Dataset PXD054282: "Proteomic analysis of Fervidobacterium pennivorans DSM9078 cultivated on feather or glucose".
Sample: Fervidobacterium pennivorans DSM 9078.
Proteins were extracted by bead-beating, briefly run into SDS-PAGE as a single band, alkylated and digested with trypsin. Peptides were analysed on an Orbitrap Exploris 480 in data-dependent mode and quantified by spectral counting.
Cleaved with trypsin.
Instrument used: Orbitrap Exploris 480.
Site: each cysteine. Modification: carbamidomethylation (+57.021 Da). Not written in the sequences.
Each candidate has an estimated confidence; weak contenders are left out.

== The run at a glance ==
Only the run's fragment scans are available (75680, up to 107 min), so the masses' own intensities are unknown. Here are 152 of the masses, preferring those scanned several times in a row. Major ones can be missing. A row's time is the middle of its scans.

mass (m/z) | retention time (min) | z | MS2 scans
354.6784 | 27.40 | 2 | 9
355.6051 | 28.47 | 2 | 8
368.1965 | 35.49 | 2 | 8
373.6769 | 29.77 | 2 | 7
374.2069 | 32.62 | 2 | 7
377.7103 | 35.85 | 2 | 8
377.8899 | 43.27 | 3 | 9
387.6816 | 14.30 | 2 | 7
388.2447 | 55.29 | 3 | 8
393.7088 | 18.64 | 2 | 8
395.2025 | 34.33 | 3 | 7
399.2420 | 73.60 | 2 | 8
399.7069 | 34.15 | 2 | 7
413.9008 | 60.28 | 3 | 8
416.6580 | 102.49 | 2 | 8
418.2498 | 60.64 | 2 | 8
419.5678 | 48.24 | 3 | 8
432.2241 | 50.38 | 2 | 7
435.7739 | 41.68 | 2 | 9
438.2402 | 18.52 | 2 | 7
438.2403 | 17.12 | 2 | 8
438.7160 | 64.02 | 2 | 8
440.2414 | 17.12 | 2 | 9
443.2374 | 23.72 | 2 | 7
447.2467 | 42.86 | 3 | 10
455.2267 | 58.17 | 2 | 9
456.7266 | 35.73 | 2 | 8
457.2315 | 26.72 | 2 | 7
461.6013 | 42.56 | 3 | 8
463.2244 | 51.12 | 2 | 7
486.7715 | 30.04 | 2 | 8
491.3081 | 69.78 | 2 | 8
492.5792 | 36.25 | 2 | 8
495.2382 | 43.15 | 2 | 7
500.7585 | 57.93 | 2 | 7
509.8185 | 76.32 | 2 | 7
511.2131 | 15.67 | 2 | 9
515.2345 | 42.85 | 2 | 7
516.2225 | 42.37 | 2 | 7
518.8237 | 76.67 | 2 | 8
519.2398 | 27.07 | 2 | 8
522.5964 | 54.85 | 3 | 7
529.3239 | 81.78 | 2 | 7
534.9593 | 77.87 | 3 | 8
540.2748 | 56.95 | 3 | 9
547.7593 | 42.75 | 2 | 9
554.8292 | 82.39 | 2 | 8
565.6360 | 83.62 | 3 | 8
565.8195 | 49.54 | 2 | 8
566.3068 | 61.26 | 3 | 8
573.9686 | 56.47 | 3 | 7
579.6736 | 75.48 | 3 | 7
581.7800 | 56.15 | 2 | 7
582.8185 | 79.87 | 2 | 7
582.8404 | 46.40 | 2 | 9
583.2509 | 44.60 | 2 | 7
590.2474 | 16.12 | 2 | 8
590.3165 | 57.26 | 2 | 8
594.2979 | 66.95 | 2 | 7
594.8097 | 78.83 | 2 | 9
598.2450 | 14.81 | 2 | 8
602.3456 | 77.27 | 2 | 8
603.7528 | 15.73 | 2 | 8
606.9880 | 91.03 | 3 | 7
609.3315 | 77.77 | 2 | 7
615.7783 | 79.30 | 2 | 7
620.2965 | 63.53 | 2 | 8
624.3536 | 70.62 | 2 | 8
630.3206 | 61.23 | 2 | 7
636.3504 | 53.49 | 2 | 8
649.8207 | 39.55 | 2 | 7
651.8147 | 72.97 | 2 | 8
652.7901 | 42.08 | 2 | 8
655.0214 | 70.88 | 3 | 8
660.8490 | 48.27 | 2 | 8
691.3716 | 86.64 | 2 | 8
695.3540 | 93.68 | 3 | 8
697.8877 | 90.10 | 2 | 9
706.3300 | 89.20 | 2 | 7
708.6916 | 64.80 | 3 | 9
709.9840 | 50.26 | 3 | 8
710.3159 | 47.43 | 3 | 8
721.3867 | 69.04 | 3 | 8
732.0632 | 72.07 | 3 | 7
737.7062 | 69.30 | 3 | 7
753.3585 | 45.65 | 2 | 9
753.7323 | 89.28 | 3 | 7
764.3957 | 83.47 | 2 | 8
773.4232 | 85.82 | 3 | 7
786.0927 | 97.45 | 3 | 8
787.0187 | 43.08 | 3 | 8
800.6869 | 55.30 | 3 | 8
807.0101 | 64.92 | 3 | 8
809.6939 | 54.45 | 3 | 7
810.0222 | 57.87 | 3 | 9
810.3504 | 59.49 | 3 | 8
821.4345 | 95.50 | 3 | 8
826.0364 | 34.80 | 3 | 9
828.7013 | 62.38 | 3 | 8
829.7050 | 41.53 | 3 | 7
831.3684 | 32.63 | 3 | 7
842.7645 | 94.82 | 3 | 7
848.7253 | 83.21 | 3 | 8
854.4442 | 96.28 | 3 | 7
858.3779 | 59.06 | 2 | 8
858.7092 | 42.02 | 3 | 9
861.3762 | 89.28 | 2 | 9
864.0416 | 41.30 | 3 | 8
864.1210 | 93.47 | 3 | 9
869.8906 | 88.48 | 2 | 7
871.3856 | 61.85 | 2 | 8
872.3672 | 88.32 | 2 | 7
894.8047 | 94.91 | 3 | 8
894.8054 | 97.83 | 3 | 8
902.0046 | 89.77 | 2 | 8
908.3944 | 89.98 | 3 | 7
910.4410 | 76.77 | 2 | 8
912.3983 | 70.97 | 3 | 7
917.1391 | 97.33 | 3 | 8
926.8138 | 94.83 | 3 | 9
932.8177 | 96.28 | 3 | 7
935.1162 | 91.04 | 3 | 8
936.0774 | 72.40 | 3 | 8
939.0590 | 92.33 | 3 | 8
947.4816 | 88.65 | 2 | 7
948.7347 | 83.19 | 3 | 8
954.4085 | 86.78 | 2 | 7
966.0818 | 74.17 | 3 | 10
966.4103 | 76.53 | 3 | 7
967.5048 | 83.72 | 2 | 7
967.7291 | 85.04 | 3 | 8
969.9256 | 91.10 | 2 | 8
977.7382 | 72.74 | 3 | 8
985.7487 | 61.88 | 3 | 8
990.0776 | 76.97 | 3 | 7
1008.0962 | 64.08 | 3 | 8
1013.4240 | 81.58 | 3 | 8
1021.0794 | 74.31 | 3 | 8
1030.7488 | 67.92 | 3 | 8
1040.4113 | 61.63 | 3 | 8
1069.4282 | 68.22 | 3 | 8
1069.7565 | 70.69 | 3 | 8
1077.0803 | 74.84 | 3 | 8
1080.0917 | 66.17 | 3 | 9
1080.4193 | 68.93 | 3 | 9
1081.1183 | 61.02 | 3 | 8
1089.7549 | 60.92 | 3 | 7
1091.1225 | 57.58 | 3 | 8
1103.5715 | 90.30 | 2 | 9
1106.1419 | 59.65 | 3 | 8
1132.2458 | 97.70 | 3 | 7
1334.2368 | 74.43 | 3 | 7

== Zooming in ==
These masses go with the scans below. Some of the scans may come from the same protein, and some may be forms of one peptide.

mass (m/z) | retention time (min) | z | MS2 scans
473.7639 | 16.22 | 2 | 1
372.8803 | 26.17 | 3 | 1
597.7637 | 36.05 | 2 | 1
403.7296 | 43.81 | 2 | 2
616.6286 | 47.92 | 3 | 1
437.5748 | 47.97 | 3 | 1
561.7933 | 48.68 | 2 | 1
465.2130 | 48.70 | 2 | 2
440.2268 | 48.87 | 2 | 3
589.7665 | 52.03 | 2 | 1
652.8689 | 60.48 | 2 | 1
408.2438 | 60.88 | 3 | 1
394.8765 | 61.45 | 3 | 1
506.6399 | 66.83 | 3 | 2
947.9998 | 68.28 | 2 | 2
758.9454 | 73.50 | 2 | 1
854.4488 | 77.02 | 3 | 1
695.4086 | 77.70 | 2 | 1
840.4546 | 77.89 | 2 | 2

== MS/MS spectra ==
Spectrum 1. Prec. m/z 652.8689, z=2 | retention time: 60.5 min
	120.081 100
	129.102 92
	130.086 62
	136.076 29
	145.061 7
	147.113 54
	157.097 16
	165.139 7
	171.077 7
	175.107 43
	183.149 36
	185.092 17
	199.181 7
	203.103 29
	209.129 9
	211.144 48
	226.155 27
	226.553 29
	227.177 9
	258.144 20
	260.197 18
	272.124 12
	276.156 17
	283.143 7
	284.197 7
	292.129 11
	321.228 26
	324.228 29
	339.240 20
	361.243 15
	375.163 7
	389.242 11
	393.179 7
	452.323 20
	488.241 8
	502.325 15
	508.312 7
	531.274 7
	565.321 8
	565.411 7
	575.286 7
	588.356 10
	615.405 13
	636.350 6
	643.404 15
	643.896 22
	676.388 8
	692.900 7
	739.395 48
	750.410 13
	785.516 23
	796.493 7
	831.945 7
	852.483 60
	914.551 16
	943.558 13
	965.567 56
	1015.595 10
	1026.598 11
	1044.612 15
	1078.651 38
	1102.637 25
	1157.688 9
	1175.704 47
Peaks accounted for:
* 147.113 = y1
* 276.156 = y2
* 389.242 = y3
* 502.325 = y4
* 615.405 = y5
* 785.516 = y7
* 914.551 = y8
* 1015.595 = y9
* 508.312 = y9 2+
* 1102.637 = y10
* 203.103 = b2
* 129.102 = y1-H2O
* 130.086 = y1-NH3
* 258.144 = y2-H2O
* 185.092 = b2-H2O
* 272.124 = b3-H2O
* 175.107 = a2
* 284.197 = int(GII)
Possible identities:
1. TTSTEGIILIEK [0.99]
Protein: PpiC domain-containing protein (Ferpe_0049, H9U9L8)

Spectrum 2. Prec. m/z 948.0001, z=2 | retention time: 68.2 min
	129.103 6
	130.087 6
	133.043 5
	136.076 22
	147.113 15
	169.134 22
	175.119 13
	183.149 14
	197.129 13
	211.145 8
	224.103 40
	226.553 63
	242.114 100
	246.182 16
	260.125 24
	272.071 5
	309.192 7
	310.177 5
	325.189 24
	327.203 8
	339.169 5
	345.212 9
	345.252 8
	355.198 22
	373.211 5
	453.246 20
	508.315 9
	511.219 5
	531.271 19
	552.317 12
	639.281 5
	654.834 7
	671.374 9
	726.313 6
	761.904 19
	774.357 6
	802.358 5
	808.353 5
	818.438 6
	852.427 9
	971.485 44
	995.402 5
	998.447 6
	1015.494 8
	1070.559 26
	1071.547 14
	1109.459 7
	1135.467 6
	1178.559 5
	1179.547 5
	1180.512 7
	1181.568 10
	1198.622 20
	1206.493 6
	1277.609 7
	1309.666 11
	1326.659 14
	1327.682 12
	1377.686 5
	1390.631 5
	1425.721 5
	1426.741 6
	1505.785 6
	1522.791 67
Peaks accounted for:
* 147.113 = y1
* 246.182 = y2
* 345.252 = y3
* 508.315 = y4
* 671.374 = y5
* 971.485 = y8
* 1070.559 = y9
* 1198.622 = y10
* 1326.659 = y11
* 1425.721 = y12
* 1522.791 = y13
* 761.904 = y13 2+
* 818.438 = y14 2+
* 260.125 = b3
* 373.211 = b4
* 129.103 = y1-H2O
* 130.087 = y1-NH3
* 1181.568 = y10-NH3
* 1309.666 = y11-NH3
* 654.834 = y11-H2O 2+
* 1505.785 = y13-NH3
* 242.114 = b3-H2O
* 355.198 = b4-H2O
* 345.212 = a4
* 169.134 = int(PV-CO)
* 183.149 = int(LP-CO)
* 197.129 = int(PV)
* 211.145 = int(LP)
* 325.189 = int(PVQ)
* 453.246 = int(PVQQ)
* 552.317 = int(PVQQV)
* 136.076 = Imm-Y
Possible identities:
1. GTTLPVQQVGNEYYVVK [0.99]
Protein: PpiC domain-containing protein (Ferpe_0049, H9U9L8)

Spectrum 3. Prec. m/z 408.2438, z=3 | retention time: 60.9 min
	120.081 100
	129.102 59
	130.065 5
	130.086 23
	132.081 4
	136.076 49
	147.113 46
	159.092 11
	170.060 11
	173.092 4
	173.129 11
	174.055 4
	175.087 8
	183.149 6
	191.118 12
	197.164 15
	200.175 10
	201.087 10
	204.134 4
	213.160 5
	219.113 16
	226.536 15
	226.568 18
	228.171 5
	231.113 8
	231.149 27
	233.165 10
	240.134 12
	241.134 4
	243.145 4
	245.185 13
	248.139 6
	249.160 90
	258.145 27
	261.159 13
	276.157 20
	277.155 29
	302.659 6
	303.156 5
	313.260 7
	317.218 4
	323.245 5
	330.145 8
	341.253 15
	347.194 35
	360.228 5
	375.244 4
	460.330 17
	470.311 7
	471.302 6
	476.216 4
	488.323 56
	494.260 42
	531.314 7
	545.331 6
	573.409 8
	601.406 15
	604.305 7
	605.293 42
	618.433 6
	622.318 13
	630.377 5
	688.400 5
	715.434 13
Peaks accounted for:
* 147.113 = y1
* 276.157 = y2
* 347.194 = y3
* 494.260 = y4
* 622.318 = y5
* 228.171 = b2
* 341.253 = b3
* 488.323 = b4
* 601.406 = b5
* 129.102 = y1-H2O
* 130.086 = y1-NH3
* 258.145 = y2-H2O
* 604.305 = y5-H2O
* 605.293 = y5-NH3
* 302.659 = y5-H2O 2+
* 323.245 = b3-H2O
* 470.311 = b4-H2O
* 471.302 = b4-NH3
* 200.175 = a2
* 313.260 = a3
* 460.330 = a4
* 573.409 = a5
* 173.092 = int(AE-CO)
* 191.118 = int(FA-CO)
* 201.087 = int(AE)
* 213.160 = int(VL)
* 219.113 = int(FA)
* 233.165 = int(LF-CO)
* 261.159 = int(LF)
* 360.228 = int(VLF)
* 476.216 = int(QFAE)
* 120.081 = Imm-F
Possible identities:
1. KVLFIQFAEK [0.99]
Protein: PpiC domain-containing protein (Ferpe_0049, H9U9L8)

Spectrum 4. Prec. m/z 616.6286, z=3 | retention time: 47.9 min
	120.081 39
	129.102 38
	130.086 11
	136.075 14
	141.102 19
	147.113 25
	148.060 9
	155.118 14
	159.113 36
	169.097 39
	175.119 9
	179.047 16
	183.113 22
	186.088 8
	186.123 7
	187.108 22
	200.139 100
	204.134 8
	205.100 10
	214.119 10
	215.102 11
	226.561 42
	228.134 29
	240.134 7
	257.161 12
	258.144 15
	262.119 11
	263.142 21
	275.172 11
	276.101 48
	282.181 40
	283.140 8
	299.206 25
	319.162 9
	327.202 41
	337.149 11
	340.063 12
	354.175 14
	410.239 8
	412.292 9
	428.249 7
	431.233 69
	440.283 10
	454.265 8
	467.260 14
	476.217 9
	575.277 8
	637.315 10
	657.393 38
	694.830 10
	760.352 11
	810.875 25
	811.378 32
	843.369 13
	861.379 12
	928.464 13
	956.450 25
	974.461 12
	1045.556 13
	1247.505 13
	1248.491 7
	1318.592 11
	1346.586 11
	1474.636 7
Peaks accounted for:
* 147.113 = y1
* 275.172 = y2
* 637.315 = y10 2+
* 694.830 = y11 2+
* 760.352 = y12 2+
* 810.875 = y13 2+
* 228.134 = b2
* 1474.636 = b12
* 129.102 = y1-H2O
* 130.086 = y1-NH3
* 257.161 = y2-H2O
* 258.144 = y2-NH3
* 200.139 = a2
* 811.378 = y13 2+ 13C
Possible identities:
1. NITMDEWNREANVQK [0.99]
Protein: PpiC domain-containing protein (Ferpe_0049, H9U9L8)

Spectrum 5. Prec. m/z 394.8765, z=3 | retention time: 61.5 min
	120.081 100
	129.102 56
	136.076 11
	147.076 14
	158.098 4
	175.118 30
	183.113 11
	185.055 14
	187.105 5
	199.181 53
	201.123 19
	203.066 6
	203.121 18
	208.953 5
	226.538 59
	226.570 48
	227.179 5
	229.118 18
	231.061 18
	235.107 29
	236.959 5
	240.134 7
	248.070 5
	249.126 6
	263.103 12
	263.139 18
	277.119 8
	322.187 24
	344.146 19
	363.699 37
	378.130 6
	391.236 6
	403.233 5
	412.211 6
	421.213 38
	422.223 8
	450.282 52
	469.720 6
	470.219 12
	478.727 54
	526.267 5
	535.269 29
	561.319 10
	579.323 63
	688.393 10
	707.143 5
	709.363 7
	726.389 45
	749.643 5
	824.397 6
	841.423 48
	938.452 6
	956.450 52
Peaks accounted for:
* 175.118 = y1
* 322.187 = y2
* 450.282 = y3
* 579.323 = y4
* 726.389 = y5
* 363.699 = y5 2+
* 841.423 = y6
* 421.213 = y6 2+
* 956.450 = y7
* 478.727 = y7 2+
* 535.269 = y8 2+
* 227.179 = b2
* 561.319 = y4-H2O
* 709.363 = y5-NH3
* 824.397 = y6-NH3
* 412.211 = y6-H2O 2+
* 469.720 = y7-H2O 2+
* 470.219 = y7-NH3 2+
* 526.267 = y8-H2O 2+
* 199.181 = a2
* 201.123 = int(LD-CO)
* 203.066 = int(DD-CO)
* 229.118 = int(LD)
* 231.061 = int(DD)
* 235.107 = int(DF-CO)
* 263.103 = int(DF)
* 277.119 = int(FE)
* 344.146 = int(LDD)
* 378.130 = int(DDF)
* 120.081 = Imm-F
Possible identities:
1. LLDDFEKFR [0.99]
Protein: PpiC domain-containing protein (Ferpe_0049, H9U9L8)

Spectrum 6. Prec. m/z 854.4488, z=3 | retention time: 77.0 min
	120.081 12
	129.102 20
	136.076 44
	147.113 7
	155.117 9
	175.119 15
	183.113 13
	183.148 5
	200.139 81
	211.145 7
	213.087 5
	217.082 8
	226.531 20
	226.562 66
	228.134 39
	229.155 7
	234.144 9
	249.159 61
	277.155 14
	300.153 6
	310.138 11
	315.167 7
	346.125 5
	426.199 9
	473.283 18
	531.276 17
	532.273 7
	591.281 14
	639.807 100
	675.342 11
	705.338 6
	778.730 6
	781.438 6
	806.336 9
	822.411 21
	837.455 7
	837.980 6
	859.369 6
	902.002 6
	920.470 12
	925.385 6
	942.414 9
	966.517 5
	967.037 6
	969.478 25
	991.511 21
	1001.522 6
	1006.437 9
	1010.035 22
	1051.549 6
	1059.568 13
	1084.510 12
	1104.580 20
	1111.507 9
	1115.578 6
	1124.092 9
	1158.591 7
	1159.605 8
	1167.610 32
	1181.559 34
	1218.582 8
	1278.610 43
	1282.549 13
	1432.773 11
Peaks accounted for:
* 147.113 = y1
* 234.144 = y2
* 705.338 = y6
* 920.470 = y8
* 991.511 = y9
* 1104.580 = y10
* 1432.773 = y13
* 902.002 = y16 2+
* 966.517 = y17 2+
* 1010.035 = y18 2+
* 1059.568 = y19 2+
* 1124.092 = y20 2+
* 1167.610 = y21 2+
* 228.134 = b2
* 315.167 = b3
* 129.102 = y1-H2O
* 1001.522 = y18-NH3 2+
* 1115.578 = y20-NH3 2+
* 1158.591 = y21-H2O 2+
* 426.199 = b4-H2O
* 200.139 = a2
* 346.125 = int(SEE)
Possible identities:
1. NLSEVSEEIKNTLLASKQDEVSK [0.99]
Protein: PpiC domain-containing protein (Ferpe_0049, H9U9L8)
Probable second peptide in the scan: YIGSGKWDGNGM(+15.99)PPDFFSDINAR (3+), giving y1 175.119, b2 277.155, y4 473.283, y6 675.342, y7 822.411, y8 969.478, y9 1084.510, y10 1181.559, y11 1278.610, b12 1282.549

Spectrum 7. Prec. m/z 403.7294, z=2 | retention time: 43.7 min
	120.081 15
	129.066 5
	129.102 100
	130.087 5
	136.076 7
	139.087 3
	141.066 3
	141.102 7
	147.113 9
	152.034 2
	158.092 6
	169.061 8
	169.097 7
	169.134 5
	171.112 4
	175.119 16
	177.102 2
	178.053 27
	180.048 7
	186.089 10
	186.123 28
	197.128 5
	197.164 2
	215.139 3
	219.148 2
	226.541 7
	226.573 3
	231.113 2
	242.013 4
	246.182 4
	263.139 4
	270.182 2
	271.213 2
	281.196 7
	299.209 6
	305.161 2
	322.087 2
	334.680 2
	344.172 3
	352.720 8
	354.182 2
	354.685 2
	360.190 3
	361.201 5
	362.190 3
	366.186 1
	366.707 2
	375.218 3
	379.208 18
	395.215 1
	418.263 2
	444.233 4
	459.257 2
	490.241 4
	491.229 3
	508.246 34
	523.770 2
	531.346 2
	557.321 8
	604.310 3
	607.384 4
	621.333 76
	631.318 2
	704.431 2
Peaks accounted for: no assignments
Possible identities: no confident match

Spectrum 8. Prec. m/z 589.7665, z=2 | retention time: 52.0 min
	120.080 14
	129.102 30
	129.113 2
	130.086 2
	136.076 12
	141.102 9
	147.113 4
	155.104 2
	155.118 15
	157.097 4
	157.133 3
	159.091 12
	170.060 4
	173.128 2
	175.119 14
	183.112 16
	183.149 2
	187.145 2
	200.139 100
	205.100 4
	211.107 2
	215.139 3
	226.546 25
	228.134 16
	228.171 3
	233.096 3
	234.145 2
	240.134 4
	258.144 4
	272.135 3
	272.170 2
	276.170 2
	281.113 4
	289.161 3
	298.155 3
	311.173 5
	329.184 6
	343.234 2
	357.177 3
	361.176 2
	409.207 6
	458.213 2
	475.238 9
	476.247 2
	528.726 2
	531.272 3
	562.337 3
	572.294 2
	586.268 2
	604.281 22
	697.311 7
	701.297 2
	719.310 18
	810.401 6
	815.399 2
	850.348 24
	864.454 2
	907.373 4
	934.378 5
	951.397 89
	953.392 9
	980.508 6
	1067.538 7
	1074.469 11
Peaks accounted for:
* 175.119 = y1
* 289.161 = y2
* 475.238 = y3
* 604.281 = y4
* 719.310 = y5
* 850.348 = y6
* 951.397 = y7
* 228.134 = b2
* 329.184 = b3
* 272.135 = y2-NH3
* 458.213 = y3-NH3
* 586.268 = y4-H2O
* 701.297 = y5-H2O
* 934.378 = y7-NH3
* 211.107 = b2-NH3
* 311.173 = b3-H2O
* 200.139 = a2
* 187.145 = int(IT-CO)
* 205.100 = int(TM-CO)
* 215.139 = int(IT)
* 233.096 = int(TM)
* 129.113 = Imm-R
* 159.091 = Imm-W
Possible identities:
1. NITMDEWNR [0.99]
Protein: PpiC domain-containing protein (Ferpe_0049, H9U9L8)

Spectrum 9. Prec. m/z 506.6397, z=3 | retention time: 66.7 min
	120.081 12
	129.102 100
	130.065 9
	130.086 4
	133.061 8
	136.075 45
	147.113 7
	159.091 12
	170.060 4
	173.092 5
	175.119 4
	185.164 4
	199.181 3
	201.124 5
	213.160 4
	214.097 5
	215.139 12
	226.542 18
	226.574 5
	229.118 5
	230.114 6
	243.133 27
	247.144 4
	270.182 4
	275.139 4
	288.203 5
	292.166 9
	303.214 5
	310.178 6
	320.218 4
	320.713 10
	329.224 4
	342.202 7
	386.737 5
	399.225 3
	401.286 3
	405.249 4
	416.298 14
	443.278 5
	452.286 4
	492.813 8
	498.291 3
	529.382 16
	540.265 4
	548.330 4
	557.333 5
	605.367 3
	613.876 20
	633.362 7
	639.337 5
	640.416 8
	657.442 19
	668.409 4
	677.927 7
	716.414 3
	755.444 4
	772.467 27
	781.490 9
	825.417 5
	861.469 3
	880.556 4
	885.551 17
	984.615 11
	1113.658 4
Peaks accounted for:
* 147.113 = y1
* 303.214 = y2
* 416.298 = y3
* 529.382 = y4
* 657.442 = y5
* 329.224 = y5 2+
* 772.467 = y6
* 386.737 = y6 2+
* 885.551 = y7
* 443.278 = y7 2+
* 984.615 = y8
* 492.813 = y8 2+
* 1113.658 = y9
* 557.333 = y9 2+
* 613.876 = y10 2+
* 677.927 = y11 2+
* 452.286 = y11 3+
* 292.166 = b2
* 405.249 = b3
* 633.362 = b5
* 861.469 = b7
* 129.102 = y1-H2O
* 130.086 = y1-NH3
* 640.416 = y5-NH3
* 320.713 = y5-NH3 2+
* 755.444 = y6-NH3
* 548.330 = y9-H2O 2+
* 605.367 = y10-NH3 2+
* 275.139 = b2-NH3
* 185.164 = int(VL-CO)
* 201.124 = int(EV-CO)
* 213.160 = int(VL)
* 215.139 = int(LE-CO)
* 229.118 = int(EV)
* 243.133 = int(LE)
* 342.202 = int(LEV)
* 136.075 = Imm-Y
Possible identities:
1. YKLEVLDQLIRK [0.99]
Protein: PpiC domain-containing protein (Ferpe_0049, H9U9L8)

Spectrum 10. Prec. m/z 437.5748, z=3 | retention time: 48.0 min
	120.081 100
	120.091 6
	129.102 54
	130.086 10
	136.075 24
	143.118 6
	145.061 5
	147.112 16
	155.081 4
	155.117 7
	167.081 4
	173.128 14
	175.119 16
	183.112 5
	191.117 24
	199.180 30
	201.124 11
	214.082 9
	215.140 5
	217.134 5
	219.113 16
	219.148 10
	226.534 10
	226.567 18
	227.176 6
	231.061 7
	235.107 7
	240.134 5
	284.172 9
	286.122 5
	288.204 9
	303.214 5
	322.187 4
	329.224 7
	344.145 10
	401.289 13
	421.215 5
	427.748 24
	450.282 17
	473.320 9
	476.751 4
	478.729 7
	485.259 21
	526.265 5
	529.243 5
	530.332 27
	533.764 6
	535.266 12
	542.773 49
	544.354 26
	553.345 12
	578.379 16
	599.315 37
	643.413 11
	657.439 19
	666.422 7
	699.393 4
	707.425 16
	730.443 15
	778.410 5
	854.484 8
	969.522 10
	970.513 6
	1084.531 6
Against scan 5, the neutral mass is about 128.09 Da heavier. Shared peaks include that scan's b2. Moved by the same mass: scan 5's y1 to 303.214 (y2 here), y2 to 450.282 (y3 here), y3 to 578.379 (y4 here), y4 to 707.425 (y5 here), y5 to 854.484 (y6 here).
Peaks accounted for:
* 147.112 = y1
* 303.214 = y2
* 450.282 = y3
* 578.379 = y4
* 707.425 = y5
* 854.484 = y6
* 427.748 = y6 2+
* 969.522 = y7
* 485.259 = y7 2+
* 1084.531 = y8
* 542.773 = y8 2+
* 599.315 = y9 2+
* 227.176 = b2
* 129.102 = y1-H2O
* 130.086 = y1-NH3
* 217.134 = y3-NH3 2+
* 476.751 = y7-NH3 2+
* 533.764 = y8-H2O 2+
* 199.180 = a2
* 231.061 = int(DD)
* 344.145 = int(LDD)
* 120.081 = Imm-F
Possible identities:
1. LLDDFEKFRK [0.99]
Protein: PpiC domain-containing protein (Ferpe_0049, H9U9L8)
Probable second peptide in the scan: GSSLEILR (2+), giving b2 145.061, y1 175.119, y2 288.204, y3 401.289, y4 530.332, y5 643.413, y6 730.443

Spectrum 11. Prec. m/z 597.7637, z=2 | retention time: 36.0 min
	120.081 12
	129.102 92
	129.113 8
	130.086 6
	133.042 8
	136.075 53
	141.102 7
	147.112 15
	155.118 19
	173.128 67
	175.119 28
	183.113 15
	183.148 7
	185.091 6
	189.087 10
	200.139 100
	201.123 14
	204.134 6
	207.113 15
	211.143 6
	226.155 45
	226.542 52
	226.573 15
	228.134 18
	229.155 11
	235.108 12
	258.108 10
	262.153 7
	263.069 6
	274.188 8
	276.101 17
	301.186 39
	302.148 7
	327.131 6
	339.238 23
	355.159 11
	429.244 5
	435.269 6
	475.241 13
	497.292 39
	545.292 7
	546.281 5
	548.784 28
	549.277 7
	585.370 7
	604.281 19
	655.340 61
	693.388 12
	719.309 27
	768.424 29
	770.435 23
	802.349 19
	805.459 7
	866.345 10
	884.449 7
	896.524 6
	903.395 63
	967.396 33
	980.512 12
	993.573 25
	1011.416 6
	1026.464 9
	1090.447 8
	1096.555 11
Against scan 8, the neutral mass is about 15.99 Da heavier. Shared peaks include that scan's b2, y1, y3, y4 and y5. Moved by the same mass: that scan's y6 to 866.345, y7 to 967.396.
Peaks accounted for:
* 175.119 = y1
* 475.241 = y3
* 604.281 = y4
* 719.309 = y5
* 866.345 = y6
* 967.396 = y7
* 228.134 = b2
* 802.349 = y6-CH4SO
* 903.395 = y7-CH4SO
* 200.139 = a2
* 301.186 = a3
* 129.113 = Imm-R
Possible identities:
1. NITM(+15.99)DEWNR [0.99]
Protein: PpiC domain-containing protein (Ferpe_0049, H9U9L8)

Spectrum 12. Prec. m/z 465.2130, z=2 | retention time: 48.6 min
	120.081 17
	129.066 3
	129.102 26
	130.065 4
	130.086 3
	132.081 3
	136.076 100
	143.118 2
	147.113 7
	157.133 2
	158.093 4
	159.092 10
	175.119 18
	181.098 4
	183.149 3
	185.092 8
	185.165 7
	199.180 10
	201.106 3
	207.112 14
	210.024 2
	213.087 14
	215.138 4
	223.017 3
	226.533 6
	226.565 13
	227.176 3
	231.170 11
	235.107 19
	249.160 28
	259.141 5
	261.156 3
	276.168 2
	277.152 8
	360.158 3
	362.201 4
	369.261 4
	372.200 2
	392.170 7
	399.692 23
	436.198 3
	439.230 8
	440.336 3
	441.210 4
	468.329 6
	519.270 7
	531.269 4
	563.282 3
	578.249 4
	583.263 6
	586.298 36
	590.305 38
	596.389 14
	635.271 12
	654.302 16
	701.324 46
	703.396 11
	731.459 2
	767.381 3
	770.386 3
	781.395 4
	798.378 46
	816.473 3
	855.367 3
Peaks accounted for:
* 175.119 = y1
* 276.168 = y2
* 439.230 = y3
* 586.298 = y4
* 701.324 = y5
* 798.378 = y6
* 399.692 = y6 2+
* 158.093 = y1-NH3
* 259.141 = y2-NH3
* 201.106 = a2
* 185.092 = int(PD-CO)
* 213.087 = int(PD)
* 360.158 = int(PDF)
* 120.081 = Imm-F
* 136.076 = Imm-Y
Possible identities:
1. MPDFYTR [0.99]
Protein: Multisubunit Na+/H+ antiporter, MnhG subunit (Ferpe_2020, H9UEX4)
Probable second peptide in the scan: YLAFNM(+15.99)R (2+), giving b2 277.152, y3 436.198, y4 583.263, y5 654.302, y6 767.381

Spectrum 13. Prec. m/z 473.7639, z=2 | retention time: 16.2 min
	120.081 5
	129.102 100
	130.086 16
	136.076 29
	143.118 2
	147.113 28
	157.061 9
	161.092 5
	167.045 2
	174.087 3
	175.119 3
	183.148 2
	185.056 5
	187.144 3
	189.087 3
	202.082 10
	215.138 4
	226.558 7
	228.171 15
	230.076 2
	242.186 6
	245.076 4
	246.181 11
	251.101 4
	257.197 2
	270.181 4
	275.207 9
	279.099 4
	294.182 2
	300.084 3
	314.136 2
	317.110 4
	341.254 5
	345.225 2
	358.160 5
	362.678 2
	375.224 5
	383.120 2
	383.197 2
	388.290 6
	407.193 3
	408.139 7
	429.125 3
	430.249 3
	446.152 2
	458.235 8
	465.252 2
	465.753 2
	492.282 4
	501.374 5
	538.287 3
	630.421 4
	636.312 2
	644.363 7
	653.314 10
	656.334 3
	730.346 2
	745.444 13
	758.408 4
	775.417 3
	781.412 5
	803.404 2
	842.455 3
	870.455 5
Peaks accounted for:
* 147.113 = y1
* 275.207 = y2
* 388.290 = y3
* 501.374 = y4
* 630.421 = y5
* 745.444 = y6
* 430.249 = y7 2+
* 202.082 = b2
* 317.110 = b3
* 446.152 = b4
* 129.102 = y1-H2O
* 130.086 = y1-NH3
* 257.197 = y2-H2O
* 842.455 = y7-NH3
* 185.056 = b2-NH3
* 300.084 = b3-NH3
* 429.125 = b4-NH3
* 174.087 = a2
* 465.252 = prec-NH3 2+
* 358.160 = int(DEI)
Possible identities:
1. SNDEILKK [0.99]
Protein: PpiC domain-containing protein (Ferpe_0049, H9U9L8)

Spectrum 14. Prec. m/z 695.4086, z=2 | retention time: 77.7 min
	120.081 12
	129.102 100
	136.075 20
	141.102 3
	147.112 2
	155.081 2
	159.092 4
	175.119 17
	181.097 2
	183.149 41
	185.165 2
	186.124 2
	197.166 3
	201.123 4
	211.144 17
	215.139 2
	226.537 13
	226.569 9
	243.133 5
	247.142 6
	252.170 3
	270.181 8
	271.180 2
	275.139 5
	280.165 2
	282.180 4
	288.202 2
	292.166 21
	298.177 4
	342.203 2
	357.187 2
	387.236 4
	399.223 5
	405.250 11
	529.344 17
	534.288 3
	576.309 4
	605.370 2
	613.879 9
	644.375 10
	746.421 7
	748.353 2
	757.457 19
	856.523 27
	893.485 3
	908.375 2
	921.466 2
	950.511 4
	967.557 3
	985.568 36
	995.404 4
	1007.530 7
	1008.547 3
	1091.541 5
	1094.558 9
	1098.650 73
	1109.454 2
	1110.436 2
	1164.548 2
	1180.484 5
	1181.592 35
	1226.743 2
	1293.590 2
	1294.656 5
Relative to scan 9, the neutral mass is about 128.09 Da lighter. Recurring here: scan 9's b2 and b3. Moved by the same mass: scan 9's y2 to 175.119 (y1 here), y3 to 288.202 (y2 here), y5 to 529.344 (y4 here), y6 to 644.375 (y5 here), y7 to 757.457 (y6 here).
Peaks accounted for:
* 175.119 = y1
* 288.202 = y2
* 529.344 = y4
* 644.375 = y5
* 757.457 = y6
* 856.523 = y7
* 985.568 = y8
* 1098.650 = y9
* 1226.743 = y10
* 613.879 = y10 2+
* 292.166 = b2
* 405.250 = b3
* 534.288 = b4
* 271.180 = y2-NH3
* 967.557 = y8-H2O
* 605.370 = y10-NH3 2+
* 275.139 = b2-NH3
* 387.236 = b3-H2O
* 215.139 = int(LE-CO)
* 243.133 = int(LE)
* 342.203 = int(LEV)
* 136.075 = Imm-Y
Possible identities:
1. YKLEVLDQLIR [0.99]
Protein: PpiC domain-containing protein (Ferpe_0049, H9U9L8)

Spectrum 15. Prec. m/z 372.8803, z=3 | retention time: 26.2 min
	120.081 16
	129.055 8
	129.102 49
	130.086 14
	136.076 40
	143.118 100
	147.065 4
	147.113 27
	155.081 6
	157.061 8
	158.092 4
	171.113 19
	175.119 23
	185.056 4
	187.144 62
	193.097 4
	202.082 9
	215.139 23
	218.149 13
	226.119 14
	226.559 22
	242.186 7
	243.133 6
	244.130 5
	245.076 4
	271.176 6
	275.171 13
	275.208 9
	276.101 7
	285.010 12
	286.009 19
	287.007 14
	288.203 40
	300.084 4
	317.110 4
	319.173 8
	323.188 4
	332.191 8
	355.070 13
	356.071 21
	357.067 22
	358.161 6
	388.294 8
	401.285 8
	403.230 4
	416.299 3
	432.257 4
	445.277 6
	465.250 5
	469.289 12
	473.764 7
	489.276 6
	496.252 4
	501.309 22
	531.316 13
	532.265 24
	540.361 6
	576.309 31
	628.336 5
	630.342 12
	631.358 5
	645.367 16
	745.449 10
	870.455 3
Compared with scan 13, this peptide measures about 170.11 Da heavier. Recurring here: scan 13's y1, y2, y3 and y6.
Peaks accounted for:
* 147.113 = y1
* 275.208 = y2
* 388.294 = y3
* 745.449 = y6
* 473.764 = y8 2+
* 171.113 = b2
* 129.102 = y1-H2O
* 130.086 = y1-NH3
* 465.250 = y8-NH3 2+
* 143.118 = a2
* 317.110 = int(SND)
* 358.161 = int(DEI)
Possible identities:
1. GLSNDEILKK [0.98]
Protein: PpiC domain-containing protein (Ferpe_0049, H9U9L8)

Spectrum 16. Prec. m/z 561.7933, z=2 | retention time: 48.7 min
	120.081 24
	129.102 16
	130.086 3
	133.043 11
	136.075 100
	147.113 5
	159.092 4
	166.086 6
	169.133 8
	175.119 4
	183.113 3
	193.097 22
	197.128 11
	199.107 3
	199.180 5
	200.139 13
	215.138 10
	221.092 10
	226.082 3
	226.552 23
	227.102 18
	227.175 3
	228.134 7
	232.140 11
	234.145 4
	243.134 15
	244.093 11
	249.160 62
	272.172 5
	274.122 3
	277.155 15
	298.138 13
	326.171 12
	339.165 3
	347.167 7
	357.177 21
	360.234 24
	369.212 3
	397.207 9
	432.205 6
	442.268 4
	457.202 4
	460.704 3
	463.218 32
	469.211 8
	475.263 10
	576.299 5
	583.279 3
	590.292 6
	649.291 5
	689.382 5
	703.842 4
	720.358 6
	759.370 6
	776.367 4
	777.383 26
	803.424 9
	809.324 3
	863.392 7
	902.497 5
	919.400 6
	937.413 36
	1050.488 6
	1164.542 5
Peaks accounted for:
* 147.113 = y1
* 234.145 = y2
* 576.299 = y5
* 689.382 = y6
* 803.424 = y7
* 902.497 = y8
* 221.092 = b2
* 129.102 = y1-H2O
* 130.086 = y1-NH3
* 193.097 = a2
* 457.202 = int(NIND)
* 136.075 = Imm-Y
Possible identities:
1. GYVNINDISK [0.95]
Protein: PpiC domain-containing protein (Ferpe_0049, H9U9L8)

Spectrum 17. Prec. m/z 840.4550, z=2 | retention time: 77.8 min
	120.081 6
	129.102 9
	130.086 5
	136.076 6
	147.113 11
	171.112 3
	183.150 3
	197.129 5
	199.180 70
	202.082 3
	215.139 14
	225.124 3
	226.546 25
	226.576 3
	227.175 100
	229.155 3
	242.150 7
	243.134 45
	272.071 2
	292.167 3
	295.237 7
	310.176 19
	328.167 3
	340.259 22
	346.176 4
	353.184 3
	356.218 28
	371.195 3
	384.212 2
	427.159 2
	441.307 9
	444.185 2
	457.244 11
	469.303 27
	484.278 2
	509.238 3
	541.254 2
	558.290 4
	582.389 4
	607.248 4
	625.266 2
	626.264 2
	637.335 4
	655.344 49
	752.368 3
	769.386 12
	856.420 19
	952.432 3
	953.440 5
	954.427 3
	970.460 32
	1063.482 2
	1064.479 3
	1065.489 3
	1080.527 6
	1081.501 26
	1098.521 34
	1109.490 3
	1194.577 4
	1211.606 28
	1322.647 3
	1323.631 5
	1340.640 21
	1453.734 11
Peaks accounted for:
* 147.113 = y1
* 310.176 = y2
* 457.244 = y3
* 558.290 = y4
* 655.344 = y5
* 769.386 = y6
* 856.420 = y7
* 970.460 = y8
* 1098.521 = y9
* 1211.606 = y10
* 1340.640 = y11
* 1453.734 = y12
* 227.175 = b2
* 340.259 = b3
* 469.303 = b4
* 582.389 = b5
* 129.102 = y1-H2O
* 130.086 = y1-NH3
* 292.167 = y2-H2O
* 637.335 = y5-H2O
* 752.368 = y6-NH3
* 953.440 = y8-NH3
* 1081.501 = y9-NH3
* 541.254 = y9-NH3 2+
* 1194.577 = y10-NH3
* 1322.647 = y11-H2O
* 1323.631 = y11-NH3
* 199.180 = a2
* 441.307 = a4
* 202.082 = int(NS)
* 215.139 = int(LE-CO)
* 225.124 = int(LE-H2O)
* 242.150 = int(IQ)
* 243.134 = int(LE)
* 328.167 = int(PTF-H2O)
* 346.176 = int(PTF)
* 353.184 = int(EIQ-H2O)
* 356.218 = int(LLE)
* 371.195 = int(EIQ)
* 444.185 = int(QNSN)
* 484.278 = int(LEIQ)
* 509.238 = int(PTFY)
* 120.081 = Imm-F
* 136.076 = Imm-Y
Possible identities:
1. LLLEIQNSNPTFYK [0.99]
Protein: PpiC domain-containing protein (Ferpe_0049, H9U9L8)

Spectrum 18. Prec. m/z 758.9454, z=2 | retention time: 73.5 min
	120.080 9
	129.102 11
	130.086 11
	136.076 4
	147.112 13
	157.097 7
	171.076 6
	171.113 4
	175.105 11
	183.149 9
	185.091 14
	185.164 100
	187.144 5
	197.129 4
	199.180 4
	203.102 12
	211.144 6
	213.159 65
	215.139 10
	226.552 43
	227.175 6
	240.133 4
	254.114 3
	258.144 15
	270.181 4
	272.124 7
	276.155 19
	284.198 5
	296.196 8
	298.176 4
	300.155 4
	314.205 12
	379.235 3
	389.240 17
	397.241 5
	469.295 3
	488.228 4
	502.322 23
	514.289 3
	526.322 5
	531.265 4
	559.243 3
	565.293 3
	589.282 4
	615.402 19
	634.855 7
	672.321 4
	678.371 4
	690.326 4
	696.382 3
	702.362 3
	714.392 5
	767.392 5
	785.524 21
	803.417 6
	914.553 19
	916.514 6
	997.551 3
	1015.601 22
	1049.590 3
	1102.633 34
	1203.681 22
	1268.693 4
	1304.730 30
Against scan 1, this peptide measures about 212.15 Da heavier. Shared peaks include that scan's y1, y2, y3, y4, y5, y8, y9 and y10.
Peaks accounted for:
* 147.112 = y1
* 276.155 = y2
* 389.240 = y3
* 502.322 = y4
* 615.402 = y5
* 914.553 = y8
* 1015.601 = y9
* 1102.633 = y10
* 1203.681 = y11
* 1304.730 = y12
* 213.159 = b2
* 314.205 = b3
* 129.102 = y1-H2O
* 130.086 = y1-NH3
* 258.144 = y2-H2O
* 296.196 = b3-H2O
* 397.241 = b4-H2O
* 997.551 = b10-H2O
* 185.164 = a2
* 171.113 = int(GI)
* 185.091 = int(TT-H2O)
* 187.144 = int(LT-CO)
* 197.129 = int(LT-H2O)
* 199.180 = int(II-CO)
* 203.102 = int(TT)
* 215.139 = int(LT)
* 227.175 = int(II)
* 284.198 = int(GII)
* 300.155 = int(EGI)
Possible identities:
1. VLTTSTEGIILIEK [0.99]
Protein: PpiC domain-containing protein (Ferpe_0049, H9U9L8)

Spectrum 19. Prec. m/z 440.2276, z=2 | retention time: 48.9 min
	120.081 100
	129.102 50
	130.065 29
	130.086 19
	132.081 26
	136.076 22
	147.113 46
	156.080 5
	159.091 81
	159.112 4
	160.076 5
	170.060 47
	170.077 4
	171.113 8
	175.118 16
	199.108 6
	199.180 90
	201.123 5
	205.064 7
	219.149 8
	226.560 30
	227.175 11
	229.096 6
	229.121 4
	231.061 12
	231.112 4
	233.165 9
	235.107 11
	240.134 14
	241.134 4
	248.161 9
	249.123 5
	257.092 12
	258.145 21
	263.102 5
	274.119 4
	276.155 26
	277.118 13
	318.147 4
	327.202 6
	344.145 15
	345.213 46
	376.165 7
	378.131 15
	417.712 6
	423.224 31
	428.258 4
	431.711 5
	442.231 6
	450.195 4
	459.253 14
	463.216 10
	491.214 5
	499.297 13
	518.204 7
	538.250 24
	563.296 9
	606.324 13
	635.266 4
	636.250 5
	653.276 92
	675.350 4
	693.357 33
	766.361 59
Relative to scan 5, the neutral mass is about 303.17 Da lighter. Shared peaks include that scan's b2. Shifted by that mass: that scan's y3 to 147.113 (y1 here), y4 to 276.155 (y2 here), y5 to 423.224 (y3 here), y6 to 538.250 (y4 here), y7 to 653.276 (y5 here).
Peaks accounted for:
* 147.113 = y1
* 276.155 = y2
* 423.224 = y3
* 538.250 = y4
* 653.276 = y5
* 766.361 = y6
* 227.175 = b2
* 129.102 = y1-H2O
* 130.086 = y1-NH3
* 258.145 = y2-H2O
* 635.266 = y5-H2O
* 636.250 = y5-NH3
* 199.180 = a2
* 431.711 = prec-NH3 2+
* 231.061 = int(DD)
* 235.107 = int(DF-CO)
* 249.123 = int(FE-CO)
* 263.102 = int(DF)
* 277.118 = int(FE)
* 344.145 = int(LDD)
* 378.131 = int(DDF)
* 491.214 = int(LDDF)
* 120.081 = Imm-F
Possible identities:
1. LLDDFEK [0.98]
Protein: PpiC domain-containing protein (Ferpe_0049, H9U9L8)

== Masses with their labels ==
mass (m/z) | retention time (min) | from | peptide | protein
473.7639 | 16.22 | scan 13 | SNDEILKK | PpiC domain-containing protein (H9U9L8)
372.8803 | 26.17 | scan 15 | GLSNDEILKK | PpiC domain-containing protein (H9U9L8)
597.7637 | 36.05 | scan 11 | NITM(+15.99)DEWNR | PpiC domain-containing protein (H9U9L8)
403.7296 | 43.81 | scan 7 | unknown | -
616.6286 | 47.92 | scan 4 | NITMDEWNREANVQK | PpiC domain-containing protein (H9U9L8)
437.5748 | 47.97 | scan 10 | LLDDFEKFRK | PpiC domain-containing protein (H9U9L8)
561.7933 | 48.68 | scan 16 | GYVNINDISK | PpiC domain-containing protein (H9U9L8)
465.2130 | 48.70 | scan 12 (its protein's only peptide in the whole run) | MPDFYTR | Multisubunit Na+/H+ antiporter, MnhG subunit (H9UEX4) (rests on one peptide)
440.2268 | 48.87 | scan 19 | LLDDFEK | PpiC domain-containing protein (H9U9L8)
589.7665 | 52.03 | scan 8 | NITMDEWNR | PpiC domain-containing protein (H9U9L8)
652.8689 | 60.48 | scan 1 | TTSTEGIILIEK | PpiC domain-containing protein (H9U9L8)
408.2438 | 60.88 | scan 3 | KVLFIQFAEK | PpiC domain-containing protein (H9U9L8)
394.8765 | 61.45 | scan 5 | LLDDFEKFR | PpiC domain-containing protein (H9U9L8)
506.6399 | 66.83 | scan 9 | YKLEVLDQLIRK | PpiC domain-containing protein (H9U9L8)
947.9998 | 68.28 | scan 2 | GTTLPVQQVGNEYYVVK | PpiC domain-containing protein (H9U9L8)
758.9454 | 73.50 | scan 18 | VLTTSTEGIILIEK | PpiC domain-containing protein (H9U9L8)
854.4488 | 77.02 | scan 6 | NLSEVSEEIKNTLLASKQDEVSK | PpiC domain-containing protein (H9U9L8)
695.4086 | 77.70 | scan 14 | YKLEVLDQLIR | PpiC domain-containing protein (H9U9L8)
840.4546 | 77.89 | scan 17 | LLLEIQNSNPTFYK | PpiC domain-containing protein (H9U9L8)

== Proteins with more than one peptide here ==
- Scans 1, 2, 3, 4, 5, 6, 8, 9, 10, 11, 13, 14, 15, 16, 17, 18 and 19: 16 peptides of PpiC domain-containing protein (Ferpe_0049, H9U9L8). These scans cover residues 30-93, 212-221, 230-239, 254-270, 281-303 and 305-314 of its 328 residues.